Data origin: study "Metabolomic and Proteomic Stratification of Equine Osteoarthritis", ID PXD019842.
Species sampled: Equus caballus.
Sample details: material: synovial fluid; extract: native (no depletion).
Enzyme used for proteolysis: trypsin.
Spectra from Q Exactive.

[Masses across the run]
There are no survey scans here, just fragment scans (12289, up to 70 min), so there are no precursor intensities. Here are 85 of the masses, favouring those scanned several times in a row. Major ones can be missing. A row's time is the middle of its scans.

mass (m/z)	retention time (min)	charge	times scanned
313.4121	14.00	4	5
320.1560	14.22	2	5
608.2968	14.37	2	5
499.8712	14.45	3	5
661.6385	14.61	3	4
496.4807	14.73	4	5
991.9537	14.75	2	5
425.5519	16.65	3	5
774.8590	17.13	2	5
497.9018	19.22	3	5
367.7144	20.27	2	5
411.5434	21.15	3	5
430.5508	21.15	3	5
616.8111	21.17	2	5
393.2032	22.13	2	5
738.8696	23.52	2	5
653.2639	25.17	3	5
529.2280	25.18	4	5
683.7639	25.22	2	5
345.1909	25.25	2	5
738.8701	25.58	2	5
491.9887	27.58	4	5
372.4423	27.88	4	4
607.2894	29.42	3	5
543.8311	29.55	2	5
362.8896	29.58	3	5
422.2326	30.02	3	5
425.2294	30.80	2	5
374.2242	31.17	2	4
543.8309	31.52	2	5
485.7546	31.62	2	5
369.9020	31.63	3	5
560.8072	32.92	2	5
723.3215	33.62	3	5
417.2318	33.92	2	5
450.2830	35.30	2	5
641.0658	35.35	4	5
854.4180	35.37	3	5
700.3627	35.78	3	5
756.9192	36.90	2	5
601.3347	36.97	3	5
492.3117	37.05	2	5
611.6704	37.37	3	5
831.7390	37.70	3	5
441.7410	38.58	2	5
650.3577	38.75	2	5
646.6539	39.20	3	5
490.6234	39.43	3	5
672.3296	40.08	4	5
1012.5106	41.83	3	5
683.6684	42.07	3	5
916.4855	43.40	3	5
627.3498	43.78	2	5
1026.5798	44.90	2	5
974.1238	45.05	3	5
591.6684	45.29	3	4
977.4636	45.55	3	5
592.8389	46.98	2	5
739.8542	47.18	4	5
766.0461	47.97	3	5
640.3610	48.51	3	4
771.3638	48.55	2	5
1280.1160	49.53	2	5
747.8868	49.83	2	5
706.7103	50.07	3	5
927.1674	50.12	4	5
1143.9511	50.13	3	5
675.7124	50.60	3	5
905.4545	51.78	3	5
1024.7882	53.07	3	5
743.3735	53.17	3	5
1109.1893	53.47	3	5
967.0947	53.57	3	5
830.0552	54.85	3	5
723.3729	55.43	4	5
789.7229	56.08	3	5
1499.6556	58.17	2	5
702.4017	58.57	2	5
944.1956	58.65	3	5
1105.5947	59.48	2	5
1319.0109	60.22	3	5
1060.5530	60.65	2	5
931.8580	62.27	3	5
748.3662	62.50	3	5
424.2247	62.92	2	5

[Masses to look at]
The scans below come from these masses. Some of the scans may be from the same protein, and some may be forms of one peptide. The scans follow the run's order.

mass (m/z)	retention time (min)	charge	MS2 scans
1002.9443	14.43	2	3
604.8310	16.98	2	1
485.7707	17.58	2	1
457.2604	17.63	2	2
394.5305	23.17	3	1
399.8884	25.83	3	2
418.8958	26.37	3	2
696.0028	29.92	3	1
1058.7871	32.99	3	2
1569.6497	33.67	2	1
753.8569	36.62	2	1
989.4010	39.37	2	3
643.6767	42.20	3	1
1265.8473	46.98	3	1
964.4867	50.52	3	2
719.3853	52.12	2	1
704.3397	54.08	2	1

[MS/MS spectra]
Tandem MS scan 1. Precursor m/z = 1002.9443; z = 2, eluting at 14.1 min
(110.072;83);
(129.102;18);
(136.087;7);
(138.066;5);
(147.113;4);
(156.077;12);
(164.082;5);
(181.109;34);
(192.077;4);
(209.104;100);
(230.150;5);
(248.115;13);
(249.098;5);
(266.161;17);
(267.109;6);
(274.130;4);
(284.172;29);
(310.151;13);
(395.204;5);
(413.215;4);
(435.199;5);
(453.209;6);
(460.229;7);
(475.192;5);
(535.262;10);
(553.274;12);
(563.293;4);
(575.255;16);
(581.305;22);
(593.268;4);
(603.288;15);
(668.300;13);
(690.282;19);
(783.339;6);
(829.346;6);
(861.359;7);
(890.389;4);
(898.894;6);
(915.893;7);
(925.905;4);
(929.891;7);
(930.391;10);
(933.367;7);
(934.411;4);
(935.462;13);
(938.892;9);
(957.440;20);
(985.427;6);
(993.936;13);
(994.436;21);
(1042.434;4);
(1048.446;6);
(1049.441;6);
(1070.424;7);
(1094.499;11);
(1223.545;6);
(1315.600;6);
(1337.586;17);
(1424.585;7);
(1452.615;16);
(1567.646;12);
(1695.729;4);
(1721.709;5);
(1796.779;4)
What each peak is: {"147.113": "y1", "284.172": "y2", "413.215": "y3", "581.305": "y5", "957.440": "y8", "1094.499": "y9", "1223.545": "y10", "1337.586": "y11", "1452.615": "y12", "1567.646": "y13", "1695.729": "y14", "1796.779": "y15", "898.894": "y15++", "934.411": "y16++", "209.104": "b2", "310.151": "b3", "553.274": "b5", "668.300": "b6", "1048.446": "b9", "1424.585": "b12", "1721.709": "b15", "861.359": "b15++", "929.891": "b16++", "129.102": "y1-H2O", "266.161": "y2-H2O", "395.204": "y3-H2O", "563.293": "y5-H2O", "890.389": "y15-NH3++", "925.905": "y16-NH3++", "535.262": "b5-H2O", "181.109": "a2", "993.936": "p-H2O++", "994.436": "p-NH3++", "230.150": "int(TK)", "249.098": "int(EH-H2O)", "267.109": "int(EH)", "435.199": "int(PAEH)", "110.072": "immonium H", "930.391": "b16++ isotope", "1049.441": "b9 isotope"}
Rank 1: HATKDDNEHPQEPAEHK plus a sodium ion in place of a proton (+21.982 Da), site not determined
Chance of being right: 90%

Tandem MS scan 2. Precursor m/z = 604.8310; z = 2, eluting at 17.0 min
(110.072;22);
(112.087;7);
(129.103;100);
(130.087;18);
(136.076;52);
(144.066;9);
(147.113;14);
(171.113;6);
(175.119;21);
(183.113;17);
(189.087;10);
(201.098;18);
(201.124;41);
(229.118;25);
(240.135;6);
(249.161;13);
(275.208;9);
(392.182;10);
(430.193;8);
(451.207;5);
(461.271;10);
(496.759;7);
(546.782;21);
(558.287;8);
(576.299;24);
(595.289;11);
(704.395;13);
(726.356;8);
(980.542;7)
What each peak is: {"147.113": "y1", "275.208": "y2", "461.271": "y4", "576.299": "y5", "704.395": "y6", "980.542": "y8", "229.118": "b2", "392.182": "b3", "129.103": "y1-H2O", "130.087": "y1-NH3", "558.287": "y5-H2O", "201.124": "a2", "430.193": "int(KN(+0.98)GE)", "136.076": "immonium Y"}
Rank 1: EVYIKN(+0.98)GEKK
Chance of being right: 99%

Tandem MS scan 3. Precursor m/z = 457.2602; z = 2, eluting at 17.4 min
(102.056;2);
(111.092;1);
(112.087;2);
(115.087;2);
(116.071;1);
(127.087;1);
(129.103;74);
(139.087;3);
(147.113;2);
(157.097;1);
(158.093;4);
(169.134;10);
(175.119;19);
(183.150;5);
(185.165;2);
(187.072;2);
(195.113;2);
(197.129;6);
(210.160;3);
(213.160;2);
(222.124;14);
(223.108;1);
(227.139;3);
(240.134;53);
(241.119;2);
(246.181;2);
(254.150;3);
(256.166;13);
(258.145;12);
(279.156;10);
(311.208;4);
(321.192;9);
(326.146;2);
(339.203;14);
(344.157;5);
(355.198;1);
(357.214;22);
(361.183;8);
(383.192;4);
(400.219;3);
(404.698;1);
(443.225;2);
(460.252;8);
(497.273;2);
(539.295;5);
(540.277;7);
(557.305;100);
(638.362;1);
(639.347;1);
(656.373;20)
What each peak is: {"175.119": "y1", "361.183": "y3", "460.252": "y4", "557.305": "y5", "279.156": "y5++", "656.373": "y6", "258.145": "b2", "357.214": "b3", "158.093": "y1-NH3", "344.157": "y3-NH3", "443.225": "y4-NH3", "539.295": "y5-H2O", "540.277": "y5-NH3", "638.362": "y6-H2O", "639.347": "y6-NH3", "240.134": "b2-H2O", "241.119": "b2-NH3", "339.203": "b3-H2O", "102.056": "a1", "129.103": "int(VG-CO)", "157.097": "int(VG)", "169.134": "int(VP-CO)", "187.072": "int(GE)", "197.129": "int(VP)", "254.150": "int(PVG)", "383.192": "int(PVGE)", "112.087": "immonium R-NH3"}
Rank 1: EKVPVGER
Chance of being right: 99%

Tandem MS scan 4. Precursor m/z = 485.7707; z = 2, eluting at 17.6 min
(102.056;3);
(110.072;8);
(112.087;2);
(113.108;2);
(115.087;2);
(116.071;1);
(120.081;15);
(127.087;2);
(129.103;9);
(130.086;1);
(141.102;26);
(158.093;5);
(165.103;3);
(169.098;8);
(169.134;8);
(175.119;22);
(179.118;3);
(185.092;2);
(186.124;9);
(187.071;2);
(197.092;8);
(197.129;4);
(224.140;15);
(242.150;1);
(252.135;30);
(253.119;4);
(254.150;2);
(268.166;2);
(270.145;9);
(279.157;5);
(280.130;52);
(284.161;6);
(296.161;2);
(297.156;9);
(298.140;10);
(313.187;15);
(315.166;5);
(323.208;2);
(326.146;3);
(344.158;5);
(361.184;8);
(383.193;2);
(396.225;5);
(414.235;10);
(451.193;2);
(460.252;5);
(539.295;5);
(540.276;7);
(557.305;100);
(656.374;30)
Compared with scan 3, the neutral mass is about 57.02 Da heavier. The peaks in common include that scan's y1, y3, y4, y5, y5++ and y6. Shifted by that mass: that scan's b2 to 315.166, b3 to 414.235.
What each peak is: {"175.119": "y1", "361.184": "y3", "460.252": "y4", "557.305": "y5", "279.157": "y5++", "656.374": "y6", "187.071": "b1", "315.166": "b2", "414.235": "b3", "158.093": "y1-NH3", "344.158": "y3-NH3", "539.295": "y5-H2O", "540.276": "y5-NH3", "297.156": "b2-H2O", "298.140": "b2-NH3", "396.225": "b3-H2O", "169.134": "int(VP-CO)", "197.129": "int(VP)", "254.150": "int(PVG)", "383.193": "int(PVGE)", "102.056": "immonium E", "112.087": "immonium R-NH3"}
Rank 1: (+57.02)-EKVPVGER
Chance of being right: 80%

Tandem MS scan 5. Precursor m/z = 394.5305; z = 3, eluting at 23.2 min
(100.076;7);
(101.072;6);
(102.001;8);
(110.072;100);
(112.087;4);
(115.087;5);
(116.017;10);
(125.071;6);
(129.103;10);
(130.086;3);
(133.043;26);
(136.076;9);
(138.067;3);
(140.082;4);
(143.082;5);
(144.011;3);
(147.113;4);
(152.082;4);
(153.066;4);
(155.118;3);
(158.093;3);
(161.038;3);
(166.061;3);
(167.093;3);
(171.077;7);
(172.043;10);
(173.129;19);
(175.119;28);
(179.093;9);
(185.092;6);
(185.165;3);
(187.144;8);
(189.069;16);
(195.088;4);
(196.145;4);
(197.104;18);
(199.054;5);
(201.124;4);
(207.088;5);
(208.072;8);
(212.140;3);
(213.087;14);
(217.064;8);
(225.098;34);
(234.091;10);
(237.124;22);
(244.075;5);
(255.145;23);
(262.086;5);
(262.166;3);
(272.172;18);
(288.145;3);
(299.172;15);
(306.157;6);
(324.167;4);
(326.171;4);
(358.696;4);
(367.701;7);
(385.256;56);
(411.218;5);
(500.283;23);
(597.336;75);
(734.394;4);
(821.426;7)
What each peak is: {"175.119": "y1", "272.172": "y2", "385.256": "y3", "500.283": "y4", "597.336": "y5", "299.172": "y5++", "734.394": "y6", "367.701": "y6++", "821.426": "y7", "411.218": "y7++", "262.086": "b2", "158.093": "y1-NH3", "255.145": "y2-NH3", "358.696": "y6-H2O++", "244.075": "b2-H2O", "133.043": "a1", "234.091": "a2", "173.129": "int(TV-CO)", "185.092": "int(PD-CO)", "197.104": "int(SH-CO)", "201.124": "int(TV)", "207.088": "int(SH-H2O)", "213.087": "int(PD)", "225.098": "int(SH)", "306.157": "int(VSH-H2O)", "324.167": "int(VSH)", "326.171": "int(PDL)", "110.072": "immonium H", "112.087": "immonium R-NH3"}
Rank 1: C(+57.02)TVSHPDLPR
Chance of being right: 99%

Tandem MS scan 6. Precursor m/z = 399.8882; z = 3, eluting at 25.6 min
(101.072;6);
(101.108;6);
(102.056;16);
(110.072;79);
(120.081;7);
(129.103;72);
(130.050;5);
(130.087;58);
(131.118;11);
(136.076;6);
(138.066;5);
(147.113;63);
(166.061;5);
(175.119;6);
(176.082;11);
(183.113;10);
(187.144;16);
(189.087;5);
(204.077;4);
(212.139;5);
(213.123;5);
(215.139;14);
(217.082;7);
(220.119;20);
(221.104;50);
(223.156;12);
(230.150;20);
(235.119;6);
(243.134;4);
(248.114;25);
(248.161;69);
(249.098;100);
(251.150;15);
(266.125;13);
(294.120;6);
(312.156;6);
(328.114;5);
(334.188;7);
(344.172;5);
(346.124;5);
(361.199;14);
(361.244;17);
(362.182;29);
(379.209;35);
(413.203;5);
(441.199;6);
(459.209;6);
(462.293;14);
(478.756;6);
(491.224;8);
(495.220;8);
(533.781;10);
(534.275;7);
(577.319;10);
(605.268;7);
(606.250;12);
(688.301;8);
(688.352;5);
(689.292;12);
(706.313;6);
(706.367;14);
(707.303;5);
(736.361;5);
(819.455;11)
What each peak is: {"147.113": "y1", "248.161": "y2", "361.244": "y3", "462.293": "y4", "577.319": "y5", "706.367": "y6", "478.756": "y8++", "379.209": "b3", "736.361": "b6", "129.103": "y1-H2O", "130.087": "y1-NH3", "230.150": "y2-H2O", "688.352": "y6-H2O", "533.781": "y9-H2O++", "534.275": "y9-NH3++", "361.199": "b3-H2O", "362.182": "b3-NH3", "187.144": "int(TL-CO)", "189.087": "int(DT-CO)", "215.139": "int(TL)", "217.082": "int(DT)", "223.156": "int(HL-CO)", "243.134": "int(LE)", "251.150": "int(HL)", "266.125": "int(QH)", "328.114": "int(EDT-H2O)", "346.124": "int(EDT)", "459.209": "int(LEDT)", "495.220": "int(HLED)", "101.072": "immonium Q", "101.108": "immonium K", "102.056": "immonium E", "110.072": "immonium H"}
Rank 1: LQHLEDTLTK
Chance of being right: 99%

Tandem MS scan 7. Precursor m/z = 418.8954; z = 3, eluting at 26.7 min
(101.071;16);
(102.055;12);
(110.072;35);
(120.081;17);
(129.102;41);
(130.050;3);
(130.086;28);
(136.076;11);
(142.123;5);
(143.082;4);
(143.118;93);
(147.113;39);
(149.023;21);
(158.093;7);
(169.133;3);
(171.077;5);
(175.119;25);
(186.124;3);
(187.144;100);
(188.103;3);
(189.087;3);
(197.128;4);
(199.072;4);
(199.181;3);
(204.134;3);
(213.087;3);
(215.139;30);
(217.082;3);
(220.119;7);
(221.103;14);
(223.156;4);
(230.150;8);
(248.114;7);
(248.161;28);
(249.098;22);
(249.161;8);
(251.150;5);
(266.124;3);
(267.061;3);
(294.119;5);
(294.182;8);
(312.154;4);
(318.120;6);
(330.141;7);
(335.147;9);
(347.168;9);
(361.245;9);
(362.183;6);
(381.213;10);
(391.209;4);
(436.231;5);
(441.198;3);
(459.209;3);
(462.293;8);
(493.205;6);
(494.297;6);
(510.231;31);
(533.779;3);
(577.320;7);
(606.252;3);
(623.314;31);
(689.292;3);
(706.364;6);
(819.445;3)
Relative to scan 6, the neutral mass is about 57.02 Da heavier. The peaks in common include scan 6's y1, y2, y3, y4, y5 and y6. Shifted by that mass: that scan's b3 to 436.231.
What each peak is: {"147.113": "y1", "248.161": "y2", "361.245": "y3", "462.293": "y4", "577.320": "y5", "706.364": "y6", "819.445": "y7", "436.231": "b3", "129.102": "y1-H2O", "130.086": "y1-NH3", "230.150": "y2-H2O", "533.779": "y9-H2O++", "143.118": "a1", "459.209": "int(LEDT)", "101.071": "immonium Q", "102.055": "immonium E", "110.072": "immonium H"}
Rank 1: (+57.02)-LQHLEDTLTK
Chance of being right: 55%
Runners-up: LQH(+57.02)LEDTLTK 20%

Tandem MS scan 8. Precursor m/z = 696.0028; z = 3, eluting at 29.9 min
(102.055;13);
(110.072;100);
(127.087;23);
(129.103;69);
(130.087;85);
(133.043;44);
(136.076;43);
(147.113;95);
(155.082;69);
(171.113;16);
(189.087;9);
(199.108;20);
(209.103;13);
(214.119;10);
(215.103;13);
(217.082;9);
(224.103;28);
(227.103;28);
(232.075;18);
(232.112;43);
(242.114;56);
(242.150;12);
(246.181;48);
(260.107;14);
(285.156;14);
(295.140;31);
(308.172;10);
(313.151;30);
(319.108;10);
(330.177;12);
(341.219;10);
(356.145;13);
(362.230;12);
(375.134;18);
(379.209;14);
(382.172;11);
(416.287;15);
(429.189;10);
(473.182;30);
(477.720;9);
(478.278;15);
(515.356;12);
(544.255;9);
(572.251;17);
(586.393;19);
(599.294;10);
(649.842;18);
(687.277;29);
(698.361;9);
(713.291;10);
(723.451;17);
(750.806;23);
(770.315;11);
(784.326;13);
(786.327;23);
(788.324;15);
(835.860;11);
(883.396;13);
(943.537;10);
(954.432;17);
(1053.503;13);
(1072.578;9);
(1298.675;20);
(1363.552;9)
What each peak is: {"147.113": "y1", "246.181": "y2", "416.287": "y4", "515.356": "y5", "586.393": "y6", "723.451": "y7", "362.230": "y7++", "943.537": "y9", "1072.578": "y10", "1298.675": "y12", "649.842": "y12++", "155.082": "b2", "242.114": "b3", "313.151": "b4", "473.182": "b5", "572.251": "b6", "687.277": "b7", "788.324": "b8", "1363.552": "b13", "750.806": "b14++", "786.327": "b15++", "835.860": "b16++", "129.103": "y1-H2O", "130.087": "y1-NH3", "224.103": "b3-H2O", "295.140": "b4-H2O", "770.315": "b8-H2O", "127.087": "a2", "214.119": "a3", "285.156": "a4", "544.255": "a6", "171.113": "int(AV)", "189.087": "int(DT-CO)", "199.108": "int(TP)", "209.103": "int(HA)", "215.103": "int(VD)", "217.082": "int(DT)", "227.103": "int(PE)", "232.075": "int(AC(+57.02))", "232.112": "int(C(+57.02)V-CO)", "242.150": "int(AVA)", "260.107": "int(C(+57.02)V)", "308.172": "int(HAV)", "319.108": "int(SAC(+57.02))", "341.219": "int(AVAV)", "356.145": "int(PEE)", "375.134": "int(C(+57.02)VD)", "379.209": "int(HAVA)", "429.189": "int(GYHA)", "713.291": "int(PEEGYH)", "102.055": "immonium E", "110.072": "immonium H", "133.043": "immonium C(cam)", "136.076": "immonium Y"}
Rank 1: PGSAC(+57.02)VDTPEEGYHAVAVVK
Chance of being right: 99%

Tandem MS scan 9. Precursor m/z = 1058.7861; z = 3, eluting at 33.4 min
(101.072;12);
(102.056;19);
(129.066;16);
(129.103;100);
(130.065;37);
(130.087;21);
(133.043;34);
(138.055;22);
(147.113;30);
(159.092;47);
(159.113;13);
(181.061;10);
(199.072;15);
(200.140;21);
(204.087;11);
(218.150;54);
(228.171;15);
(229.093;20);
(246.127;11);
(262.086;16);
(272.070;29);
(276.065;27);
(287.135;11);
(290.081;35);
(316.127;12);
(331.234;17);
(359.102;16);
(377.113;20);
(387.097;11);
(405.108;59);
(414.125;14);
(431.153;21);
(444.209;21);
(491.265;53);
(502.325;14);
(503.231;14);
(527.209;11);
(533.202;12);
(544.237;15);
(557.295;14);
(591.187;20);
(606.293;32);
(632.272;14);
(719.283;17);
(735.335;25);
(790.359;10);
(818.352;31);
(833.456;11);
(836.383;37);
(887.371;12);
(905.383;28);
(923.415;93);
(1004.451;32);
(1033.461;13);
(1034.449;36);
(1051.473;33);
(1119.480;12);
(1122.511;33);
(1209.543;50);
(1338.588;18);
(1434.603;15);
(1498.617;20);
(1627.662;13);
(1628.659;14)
What each peak is: {"147.113": "y1", "218.150": "y2", "331.234": "y3", "491.265": "y4", "606.293": "y5", "735.335": "y6", "836.383": "y7", "923.415": "y8", "1051.473": "y9", "1122.511": "y10", "1209.543": "y11", "1338.588": "y12", "1498.617": "y13", "1627.662": "y14", "228.171": "b2", "503.231": "b4", "632.272": "b5", "818.352": "b6", "905.383": "b7", "1004.451": "b8", "1119.480": "b9", "1434.603": "b13", "129.103": "y1-H2O", "130.087": "y1-NH3", "200.140": "y2-H2O", "1033.461": "y9-H2O", "1034.449": "y9-NH3", "887.371": "b7-H2O", "790.359": "a6", "229.093": "int(GGN)", "262.086": "int(EC(+57.02)-CO)", "272.070": "int(EC(+57.02)-H2O)", "276.065": "int(C(+57.02)D)", "287.135": "int(SAQ)", "290.081": "int(EC(+57.02))", "316.127": "int(EW)", "359.102": "int(C(+57.02)ES-H2O)", "377.113": "int(C(+57.02)ES)", "387.097": "int(C(+57.02)DE-H2O)", "405.108": "int(C(+57.02)DE)", "533.202": "int(KC(+57.02)DE)", "591.187": "int(C(+57.02)DEW)", "101.072": "immonium Q", "102.056": "immonium E", "133.043": "immonium C(cam)", "159.092": "immonium W", "1628.659": "y14 isotope"}
Rank 1: VKC(+57.02)DEWSVN(+0.98)SGGNIEC(+57.02)ESAQSTEDC(+57.02)IAK
Chance of being right: 95%

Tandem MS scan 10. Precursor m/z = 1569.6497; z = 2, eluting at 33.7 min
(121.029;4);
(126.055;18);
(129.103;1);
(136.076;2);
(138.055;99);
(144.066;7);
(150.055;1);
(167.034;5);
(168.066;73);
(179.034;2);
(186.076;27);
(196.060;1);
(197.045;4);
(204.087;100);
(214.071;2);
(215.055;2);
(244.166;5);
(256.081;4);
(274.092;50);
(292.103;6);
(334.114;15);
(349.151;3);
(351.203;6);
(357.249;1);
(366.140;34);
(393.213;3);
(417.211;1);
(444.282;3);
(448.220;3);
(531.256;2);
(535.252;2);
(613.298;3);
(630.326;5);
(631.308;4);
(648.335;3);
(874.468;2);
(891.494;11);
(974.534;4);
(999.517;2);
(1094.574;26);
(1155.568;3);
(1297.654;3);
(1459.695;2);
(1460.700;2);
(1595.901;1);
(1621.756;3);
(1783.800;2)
What each peak is: {"244.166": "y2", "357.249": "y3", "444.282": "y4", "349.151": "b3", "448.220": "b4", "535.252": "b5", "648.335": "b6", "129.103": "y1-H2O", "630.326": "b6-H2O", "631.308": "b6-NH3", "138.055": "HexNAc fragment oxonium", "144.066": "HexNAc fragment oxonium", "168.066": "HexNAc-2H2O oxonium", "186.076": "HexNAc-H2O oxonium", "204.087": "HexNAc oxonium", "274.092": "NeuAc-H2O oxonium", "292.103": "NeuAc oxonium", "366.140": "HexHexNAc oxonium", "891.494": "Y0", "1094.574": "Y1", "1297.654": "Y2", "1459.695": "Y3", "1621.756": "Y4", "1783.800": "Y5", "136.076": "immonium Y", "1460.700": "Y3 isotope"}
Rank 1: YAN(+2245.80)VSLPK at M+1
Chance of being right: 90%

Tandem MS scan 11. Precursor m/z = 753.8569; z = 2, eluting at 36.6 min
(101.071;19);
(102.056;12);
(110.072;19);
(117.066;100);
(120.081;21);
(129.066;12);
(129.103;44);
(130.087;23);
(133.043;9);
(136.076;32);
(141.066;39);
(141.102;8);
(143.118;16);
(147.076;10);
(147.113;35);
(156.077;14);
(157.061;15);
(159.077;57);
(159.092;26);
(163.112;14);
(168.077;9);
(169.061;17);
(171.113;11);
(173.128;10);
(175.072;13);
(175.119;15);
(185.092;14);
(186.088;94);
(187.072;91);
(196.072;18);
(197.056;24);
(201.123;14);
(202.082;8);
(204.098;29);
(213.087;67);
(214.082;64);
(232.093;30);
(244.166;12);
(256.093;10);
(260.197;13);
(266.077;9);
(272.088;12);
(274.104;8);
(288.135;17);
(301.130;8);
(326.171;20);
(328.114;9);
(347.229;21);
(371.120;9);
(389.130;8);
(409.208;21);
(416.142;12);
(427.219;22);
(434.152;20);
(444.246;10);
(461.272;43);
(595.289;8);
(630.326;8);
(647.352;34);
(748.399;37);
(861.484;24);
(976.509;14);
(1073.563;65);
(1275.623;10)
What each peak is: {"147.113": "y1", "260.197": "y2", "347.229": "y3", "461.272": "y4", "647.352": "y5", "748.399": "y6", "861.484": "y7", "976.509": "y8", "1073.563": "y9", "1275.623": "y11", "232.093": "b2", "434.152": "b4", "129.103": "y1-H2O", "130.087": "y1-NH3", "444.246": "y4-NH3", "630.326": "y5-NH3", "214.082": "b2-H2O", "416.142": "b4-H2O", "117.066": "a1", "204.098": "a2", "147.076": "int(SS-CO)", "157.061": "int(SS-H2O)", "173.128": "int(SL-CO)", "175.072": "int(SS)", "185.092": "int(DP-CO)", "201.123": "int(SL)", "202.082": "int(NS)", "213.087": "int(DP)", "288.135": "int(TW)", "301.130": "int(WN)", "326.171": "int(PDL)", "328.114": "int(DPD)", "427.219": "int(PDLT)", "159.092": "immonium W"}
Rank 1: (+57.02)-SSSDPDLTWNSLK
Chance of being right: 70%

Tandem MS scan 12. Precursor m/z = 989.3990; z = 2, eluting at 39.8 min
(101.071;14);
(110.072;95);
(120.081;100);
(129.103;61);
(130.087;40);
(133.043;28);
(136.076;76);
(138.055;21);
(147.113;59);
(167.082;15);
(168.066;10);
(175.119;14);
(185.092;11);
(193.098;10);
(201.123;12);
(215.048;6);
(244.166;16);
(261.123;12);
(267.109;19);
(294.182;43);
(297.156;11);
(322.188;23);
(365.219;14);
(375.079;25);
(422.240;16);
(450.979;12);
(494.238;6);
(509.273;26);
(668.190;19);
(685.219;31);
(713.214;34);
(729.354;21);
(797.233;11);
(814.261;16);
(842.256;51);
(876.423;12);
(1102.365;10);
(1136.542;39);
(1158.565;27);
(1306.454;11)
What each peak is: {"147.113": "y1", "294.182": "y2", "365.219": "y3", "422.240": "y4", "509.273": "y5", "729.354": "y7", "876.423": "y8", "1136.542": "y10", "215.048": "b2", "375.079": "b3", "713.214": "b6", "842.256": "b7", "1102.365": "b9", "1306.454": "b11", "129.103": "y1-H2O", "130.087": "y1-NH3", "685.219": "a6", "814.261": "a7", "261.123": "int(PY)", "267.109": "int(HE)", "110.072": "immonium H", "120.081": "immonium F", "133.043": "immonium C(cam)", "136.076": "immonium Y"}
Rank 1: C(+39.99)AC(+57.02)SNHEPYFGYSGAFK
Chance of being right: 75%

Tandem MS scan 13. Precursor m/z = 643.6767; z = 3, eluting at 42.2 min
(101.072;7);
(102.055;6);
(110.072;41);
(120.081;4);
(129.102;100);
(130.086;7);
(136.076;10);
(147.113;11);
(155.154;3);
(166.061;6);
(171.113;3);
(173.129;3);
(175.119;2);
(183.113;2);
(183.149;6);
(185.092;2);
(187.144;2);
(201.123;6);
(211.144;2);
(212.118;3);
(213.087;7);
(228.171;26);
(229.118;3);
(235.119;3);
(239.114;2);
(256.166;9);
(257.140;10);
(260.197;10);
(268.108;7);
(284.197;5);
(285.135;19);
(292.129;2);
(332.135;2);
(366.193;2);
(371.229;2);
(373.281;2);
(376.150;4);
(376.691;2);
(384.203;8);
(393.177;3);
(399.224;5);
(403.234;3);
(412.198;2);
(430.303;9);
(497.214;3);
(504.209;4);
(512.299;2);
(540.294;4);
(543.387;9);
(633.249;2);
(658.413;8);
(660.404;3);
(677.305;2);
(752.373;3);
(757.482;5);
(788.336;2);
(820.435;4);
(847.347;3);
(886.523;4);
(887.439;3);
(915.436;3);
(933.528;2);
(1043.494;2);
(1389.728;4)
What each peak is: {"147.113": "y1", "260.197": "y2", "373.281": "y3", "187.144": "y3++", "430.303": "y4", "543.387": "y5", "658.413": "y6", "757.482": "y7", "886.523": "y8", "1389.728": "y12", "256.166": "b2", "403.234": "b3", "540.294": "b4", "752.373": "b6", "376.691": "b6++", "915.436": "b7", "1043.494": "b8", "130.086": "y1-NH3", "129.102": "a1", "228.171": "a2", "512.299": "a4", "887.439": "a7", "171.113": "int(IG)", "185.092": "int(PD-CO)", "201.123": "int(EV-CO)", "213.087": "int(PD)", "229.118": "int(EV)", "235.119": "int(HP)", "257.140": "int(FH-CO)", "284.197": "int(IGL)", "285.135": "int(FH)", "292.129": "int(YQ)", "376.150": "int(PDY)", "384.203": "int(VFH)", "399.224": "int(DIGL)", "497.214": "int(FHPD)", "504.209": "int(PDYQ)", "633.249": "int(PDYQE)", "101.072": "immonium Q", "102.055": "immonium E", "110.072": "immonium H", "120.081": "immonium F", "136.076": "immonium Y"}
Rank 1: (+57.02)-VVFHPDYQEVDIGLIK
Chance of being right: 70%

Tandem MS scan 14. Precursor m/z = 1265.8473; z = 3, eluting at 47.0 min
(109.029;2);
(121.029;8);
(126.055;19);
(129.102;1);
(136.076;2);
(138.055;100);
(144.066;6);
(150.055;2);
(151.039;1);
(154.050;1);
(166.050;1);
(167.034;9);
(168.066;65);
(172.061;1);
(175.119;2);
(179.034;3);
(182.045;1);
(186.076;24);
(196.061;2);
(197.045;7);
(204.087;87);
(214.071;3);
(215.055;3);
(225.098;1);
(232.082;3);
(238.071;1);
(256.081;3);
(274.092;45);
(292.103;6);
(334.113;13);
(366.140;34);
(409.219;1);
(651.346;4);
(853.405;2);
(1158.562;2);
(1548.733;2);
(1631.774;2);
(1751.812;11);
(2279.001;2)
What each peak is: {"175.119": "y1", "409.219": "y3", "651.346": "y5", "853.405": "y7", "138.055": "HexNAc fragment oxonium", "144.066": "HexNAc fragment oxonium", "168.066": "HexNAc-2H2O oxonium", "186.076": "HexNAc-H2O oxonium", "204.087": "HexNAc oxonium", "274.092": "NeuAc-H2O oxonium", "292.103": "NeuAc oxonium", "366.140": "HexHexNAc oxonium", "1548.733": "Y0", "1751.812": "Y1", "2279.001": "Y4", "136.076": "immonium Y"}
Rank 1: AAYYN(+2245.80)LSDEISFR at M+1
Chance of being right: 90%

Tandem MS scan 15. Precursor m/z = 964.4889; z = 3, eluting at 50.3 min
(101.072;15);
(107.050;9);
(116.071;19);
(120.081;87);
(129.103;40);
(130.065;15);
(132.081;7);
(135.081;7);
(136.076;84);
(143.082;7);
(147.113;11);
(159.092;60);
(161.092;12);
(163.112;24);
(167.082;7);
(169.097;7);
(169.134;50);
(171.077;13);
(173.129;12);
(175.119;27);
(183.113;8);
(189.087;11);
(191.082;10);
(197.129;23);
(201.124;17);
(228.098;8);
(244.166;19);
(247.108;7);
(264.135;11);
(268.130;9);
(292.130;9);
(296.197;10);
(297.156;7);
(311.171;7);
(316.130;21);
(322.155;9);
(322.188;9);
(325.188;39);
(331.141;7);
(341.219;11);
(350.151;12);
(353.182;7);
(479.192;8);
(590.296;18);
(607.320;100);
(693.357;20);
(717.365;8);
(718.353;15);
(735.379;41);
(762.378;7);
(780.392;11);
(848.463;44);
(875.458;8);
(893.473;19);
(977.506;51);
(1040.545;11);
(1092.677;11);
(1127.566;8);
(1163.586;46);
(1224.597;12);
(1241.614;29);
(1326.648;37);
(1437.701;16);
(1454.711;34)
What each peak is: {"175.119": "y1", "322.188": "y2", "607.320": "y5", "735.379": "y6", "848.463": "y7", "977.506": "y8", "1163.586": "y9", "1326.648": "y10", "1454.711": "y11", "693.357": "b7", "780.392": "b8", "893.473": "b9", "1040.545": "b10", "1127.566": "b11", "1241.614": "b12", "590.296": "y5-NH3", "717.365": "y6-H2O", "718.353": "y6-NH3", "183.113": "b2-NH3", "762.378": "b8-H2O", "875.458": "b9-H2O", "1224.597": "b12-NH3", "161.092": "int(ST-CO)", "169.134": "int(PV-CO)", "171.077": "int(ST-H2O)", "173.129": "int(SL-CO)", "189.087": "int(ST)", "197.129": "int(PV)", "201.124": "int(SL)", "264.135": "int(QY-CO)", "292.130": "int(QY)", "311.171": "int(NPV)", "316.130": "int(WE)", "322.155": "int(YW-CO)", "325.188": "int(PVQ)", "350.151": "int(YW)", "479.192": "int(YWE)", "101.072": "immonium Q", "120.081": "immonium F", "136.076": "immonium Y", "159.092": "immonium W"}
Rank 1: KASYSGVSLFSNPVQYWEIQPSTFR
Chance of being right: 99%

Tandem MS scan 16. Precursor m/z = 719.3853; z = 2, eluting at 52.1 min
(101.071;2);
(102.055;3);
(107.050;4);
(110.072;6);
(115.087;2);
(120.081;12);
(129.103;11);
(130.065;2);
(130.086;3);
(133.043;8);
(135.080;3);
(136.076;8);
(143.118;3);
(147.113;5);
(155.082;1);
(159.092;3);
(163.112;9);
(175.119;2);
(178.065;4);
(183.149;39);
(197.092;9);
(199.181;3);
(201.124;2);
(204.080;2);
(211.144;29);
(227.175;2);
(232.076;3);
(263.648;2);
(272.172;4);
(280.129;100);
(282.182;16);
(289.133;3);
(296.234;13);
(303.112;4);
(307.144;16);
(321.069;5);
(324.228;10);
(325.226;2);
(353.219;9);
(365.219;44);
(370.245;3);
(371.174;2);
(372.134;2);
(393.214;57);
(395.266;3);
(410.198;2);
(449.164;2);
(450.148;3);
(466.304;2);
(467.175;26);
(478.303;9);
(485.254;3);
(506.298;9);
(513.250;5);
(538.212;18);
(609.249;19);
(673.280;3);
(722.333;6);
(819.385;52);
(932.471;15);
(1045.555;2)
What each peak is: {"147.113": "y1", "307.144": "y2", "467.175": "y3", "538.212": "y4", "609.249": "y5", "722.333": "y6", "819.385": "y7", "410.198": "y7++", "932.471": "y8", "1045.555": "y9", "280.129": "b3", "393.214": "b4", "506.298": "b5", "129.103": "y1-H2O", "130.086": "y1-NH3", "289.133": "y2-H2O", "449.164": "y3-H2O", "450.148": "y3-NH3", "155.082": "a2", "365.219": "a4", "478.303": "a5", "183.149": "int(PL-CO)", "199.181": "int(LI-CO)", "204.080": "int(AC(+57.02)-CO)", "211.144": "int(PL)", "227.175": "int(LI)", "232.076": "int(AC(+57.02))", "282.182": "int(APL)", "303.112": "int(AAC(+57.02))", "321.069": "int(C(+57.02)C(+57.02))", "324.228": "int(PLI)", "353.219": "int(PLAA)", "395.266": "int(APLI)", "513.250": "int(PLAAC(+57.02))", "673.280": "int(PLAAC(+57.02)C(+57.02))", "101.071": "immonium Q", "133.043": "immonium C(cam)"}
Rank 1: (-17.03)-QAPLILPLAAC(+57.02)C(+57.02)K
Chance of being right: 99%

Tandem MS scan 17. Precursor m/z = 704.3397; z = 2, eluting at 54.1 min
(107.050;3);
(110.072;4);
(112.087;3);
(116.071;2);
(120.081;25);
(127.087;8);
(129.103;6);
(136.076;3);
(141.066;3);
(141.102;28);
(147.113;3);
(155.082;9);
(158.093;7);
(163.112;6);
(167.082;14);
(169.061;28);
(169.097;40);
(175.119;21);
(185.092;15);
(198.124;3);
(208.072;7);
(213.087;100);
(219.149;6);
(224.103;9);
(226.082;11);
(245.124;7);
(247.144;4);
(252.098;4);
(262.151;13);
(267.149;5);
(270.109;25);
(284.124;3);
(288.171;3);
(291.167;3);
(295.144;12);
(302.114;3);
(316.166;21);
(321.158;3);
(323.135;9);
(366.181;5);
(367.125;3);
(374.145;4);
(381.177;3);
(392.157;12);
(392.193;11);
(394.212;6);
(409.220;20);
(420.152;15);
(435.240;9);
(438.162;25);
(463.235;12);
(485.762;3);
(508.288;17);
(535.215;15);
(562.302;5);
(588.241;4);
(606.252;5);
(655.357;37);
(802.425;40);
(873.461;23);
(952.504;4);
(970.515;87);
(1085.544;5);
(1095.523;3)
What each peak is: {"175.119": "y1", "262.151": "y2", "409.220": "y3", "508.288": "y4", "655.357": "y5", "802.425": "y6", "873.461": "y7", "970.515": "y8", "485.762": "y8++", "1085.544": "y9", "169.061": "b2", "226.082": "b3", "323.135": "b4", "438.162": "b5", "535.215": "b6", "606.252": "b7", "158.093": "y1-NH3", "245.124": "y2-NH3", "392.193": "y3-NH3", "952.504": "y8-H2O", "208.072": "b3-H2O", "420.152": "b5-H2O", "588.241": "b7-H2O", "141.066": "a2", "127.087": "int(GP-CO)", "141.102": "int(PA-CO)", "155.082": "int(GP)", "169.097": "int(PA)", "185.092": "int(PD-CO)", "213.087": "int(PD)", "219.149": "int(FV-CO)", "247.144": "int(FV)", "252.098": "int(N(-17.03)GP)", "267.149": "int(FF-CO)", "270.109": "int(GPD)", "284.124": "int(DPA)", "295.144": "int(FF)", "316.166": "int(PAF)", "366.181": "int(AFF)", "367.125": "int(N(-17.03)GPD)", "381.177": "int(PDPA)", "394.212": "int(FFV)", "463.235": "int(PAFF)", "562.302": "int(PAFFV)", "112.087": "immonium R-NH3", "120.081": "immonium F"}
Rank 1: AN(-17.03)GPDPAFFVFSR
Chance of being right: 75%

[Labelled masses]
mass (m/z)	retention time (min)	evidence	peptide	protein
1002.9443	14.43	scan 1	HATKDDNEHPQEPAEHK plus a sodium ion in place of a proton (+21.982 Da), site not determined	SERPINA1
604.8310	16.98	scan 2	EVYIKN(+0.98)GEKK	CFB
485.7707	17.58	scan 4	(+57.02)-EKVPVGER (uncertain)	Haptoglobin (F6XWM5), if the peptide is right
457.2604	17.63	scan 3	EKVPVGER	Haptoglobin (F6XWM5)
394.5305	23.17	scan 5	C(+57.02)TVSHPDLPR	IGHE
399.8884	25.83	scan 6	LQHLEDTLTK	SERPINA1
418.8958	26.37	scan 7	(+57.02)-LQHLEDTLTK (uncertain)	SERPINA1, if the peptide is right
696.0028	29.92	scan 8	PGSAC(+57.02)VDTPEEGYHAVAVVK	a variant or close relative of TF
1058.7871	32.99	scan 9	VKC(+57.02)DEWSVN(+0.98)SGGNIEC(+57.02)ESAQSTEDC(+57.02)IAK	TF
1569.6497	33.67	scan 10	YAN(+2245.80)VSLPK at M+1	SERPINA1
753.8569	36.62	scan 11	(+57.02)-SSSDPDLTWNSLK (uncertain)	TF, if the peptide is right
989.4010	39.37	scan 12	C(+39.99)AC(+57.02)SNHEPYFGYSGAFK (uncertain)	TF, if the peptide is right
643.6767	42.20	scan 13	(+57.02)-VVFHPDYQEVDIGLIK (uncertain)	Haptoglobin (F6XWM5), if the peptide is right
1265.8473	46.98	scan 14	AAYYN(+2245.80)LSDEISFR at M+1	CFB
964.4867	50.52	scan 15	KASYSGVSLFSNPVQYWEIQPSTFR	DCN
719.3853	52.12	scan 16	(-17.03)-QAPLILPLAAC(+57.02)C(+57.02)K	IGHE
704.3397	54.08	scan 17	AN(-17.03)GPDPAFFVFSR (uncertain)	IGHE, if the peptide is right

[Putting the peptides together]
- Scans 1, 6 and 10: 3 peptides of Serpin family A member 1 (SERPINA1, F7CYP1). These scans cover residues 36-52, 287-296 and 310-317 of its 421 residues. Scan 7 may belong here too.
- Scans 2 and 14: 2 peptides of Complement factor B (CFB, A0A3Q2IDD2). These scans cover residues 118-130 and 648-657 of its 768 residues.
- Scans 5 and 16: 2 peptides of Immunoglobulin heavy constant epsilon (IGHE, A0A9L0S2W4). These scans cover residues 14-26 and 303-312 of its 504 residues. Scan 17 may belong here too.
- Scans 8 and 9: 2 peptides of Serotransferrin (TF, P27425) or of its close relatives. Scans 11 and 12 may belong here too.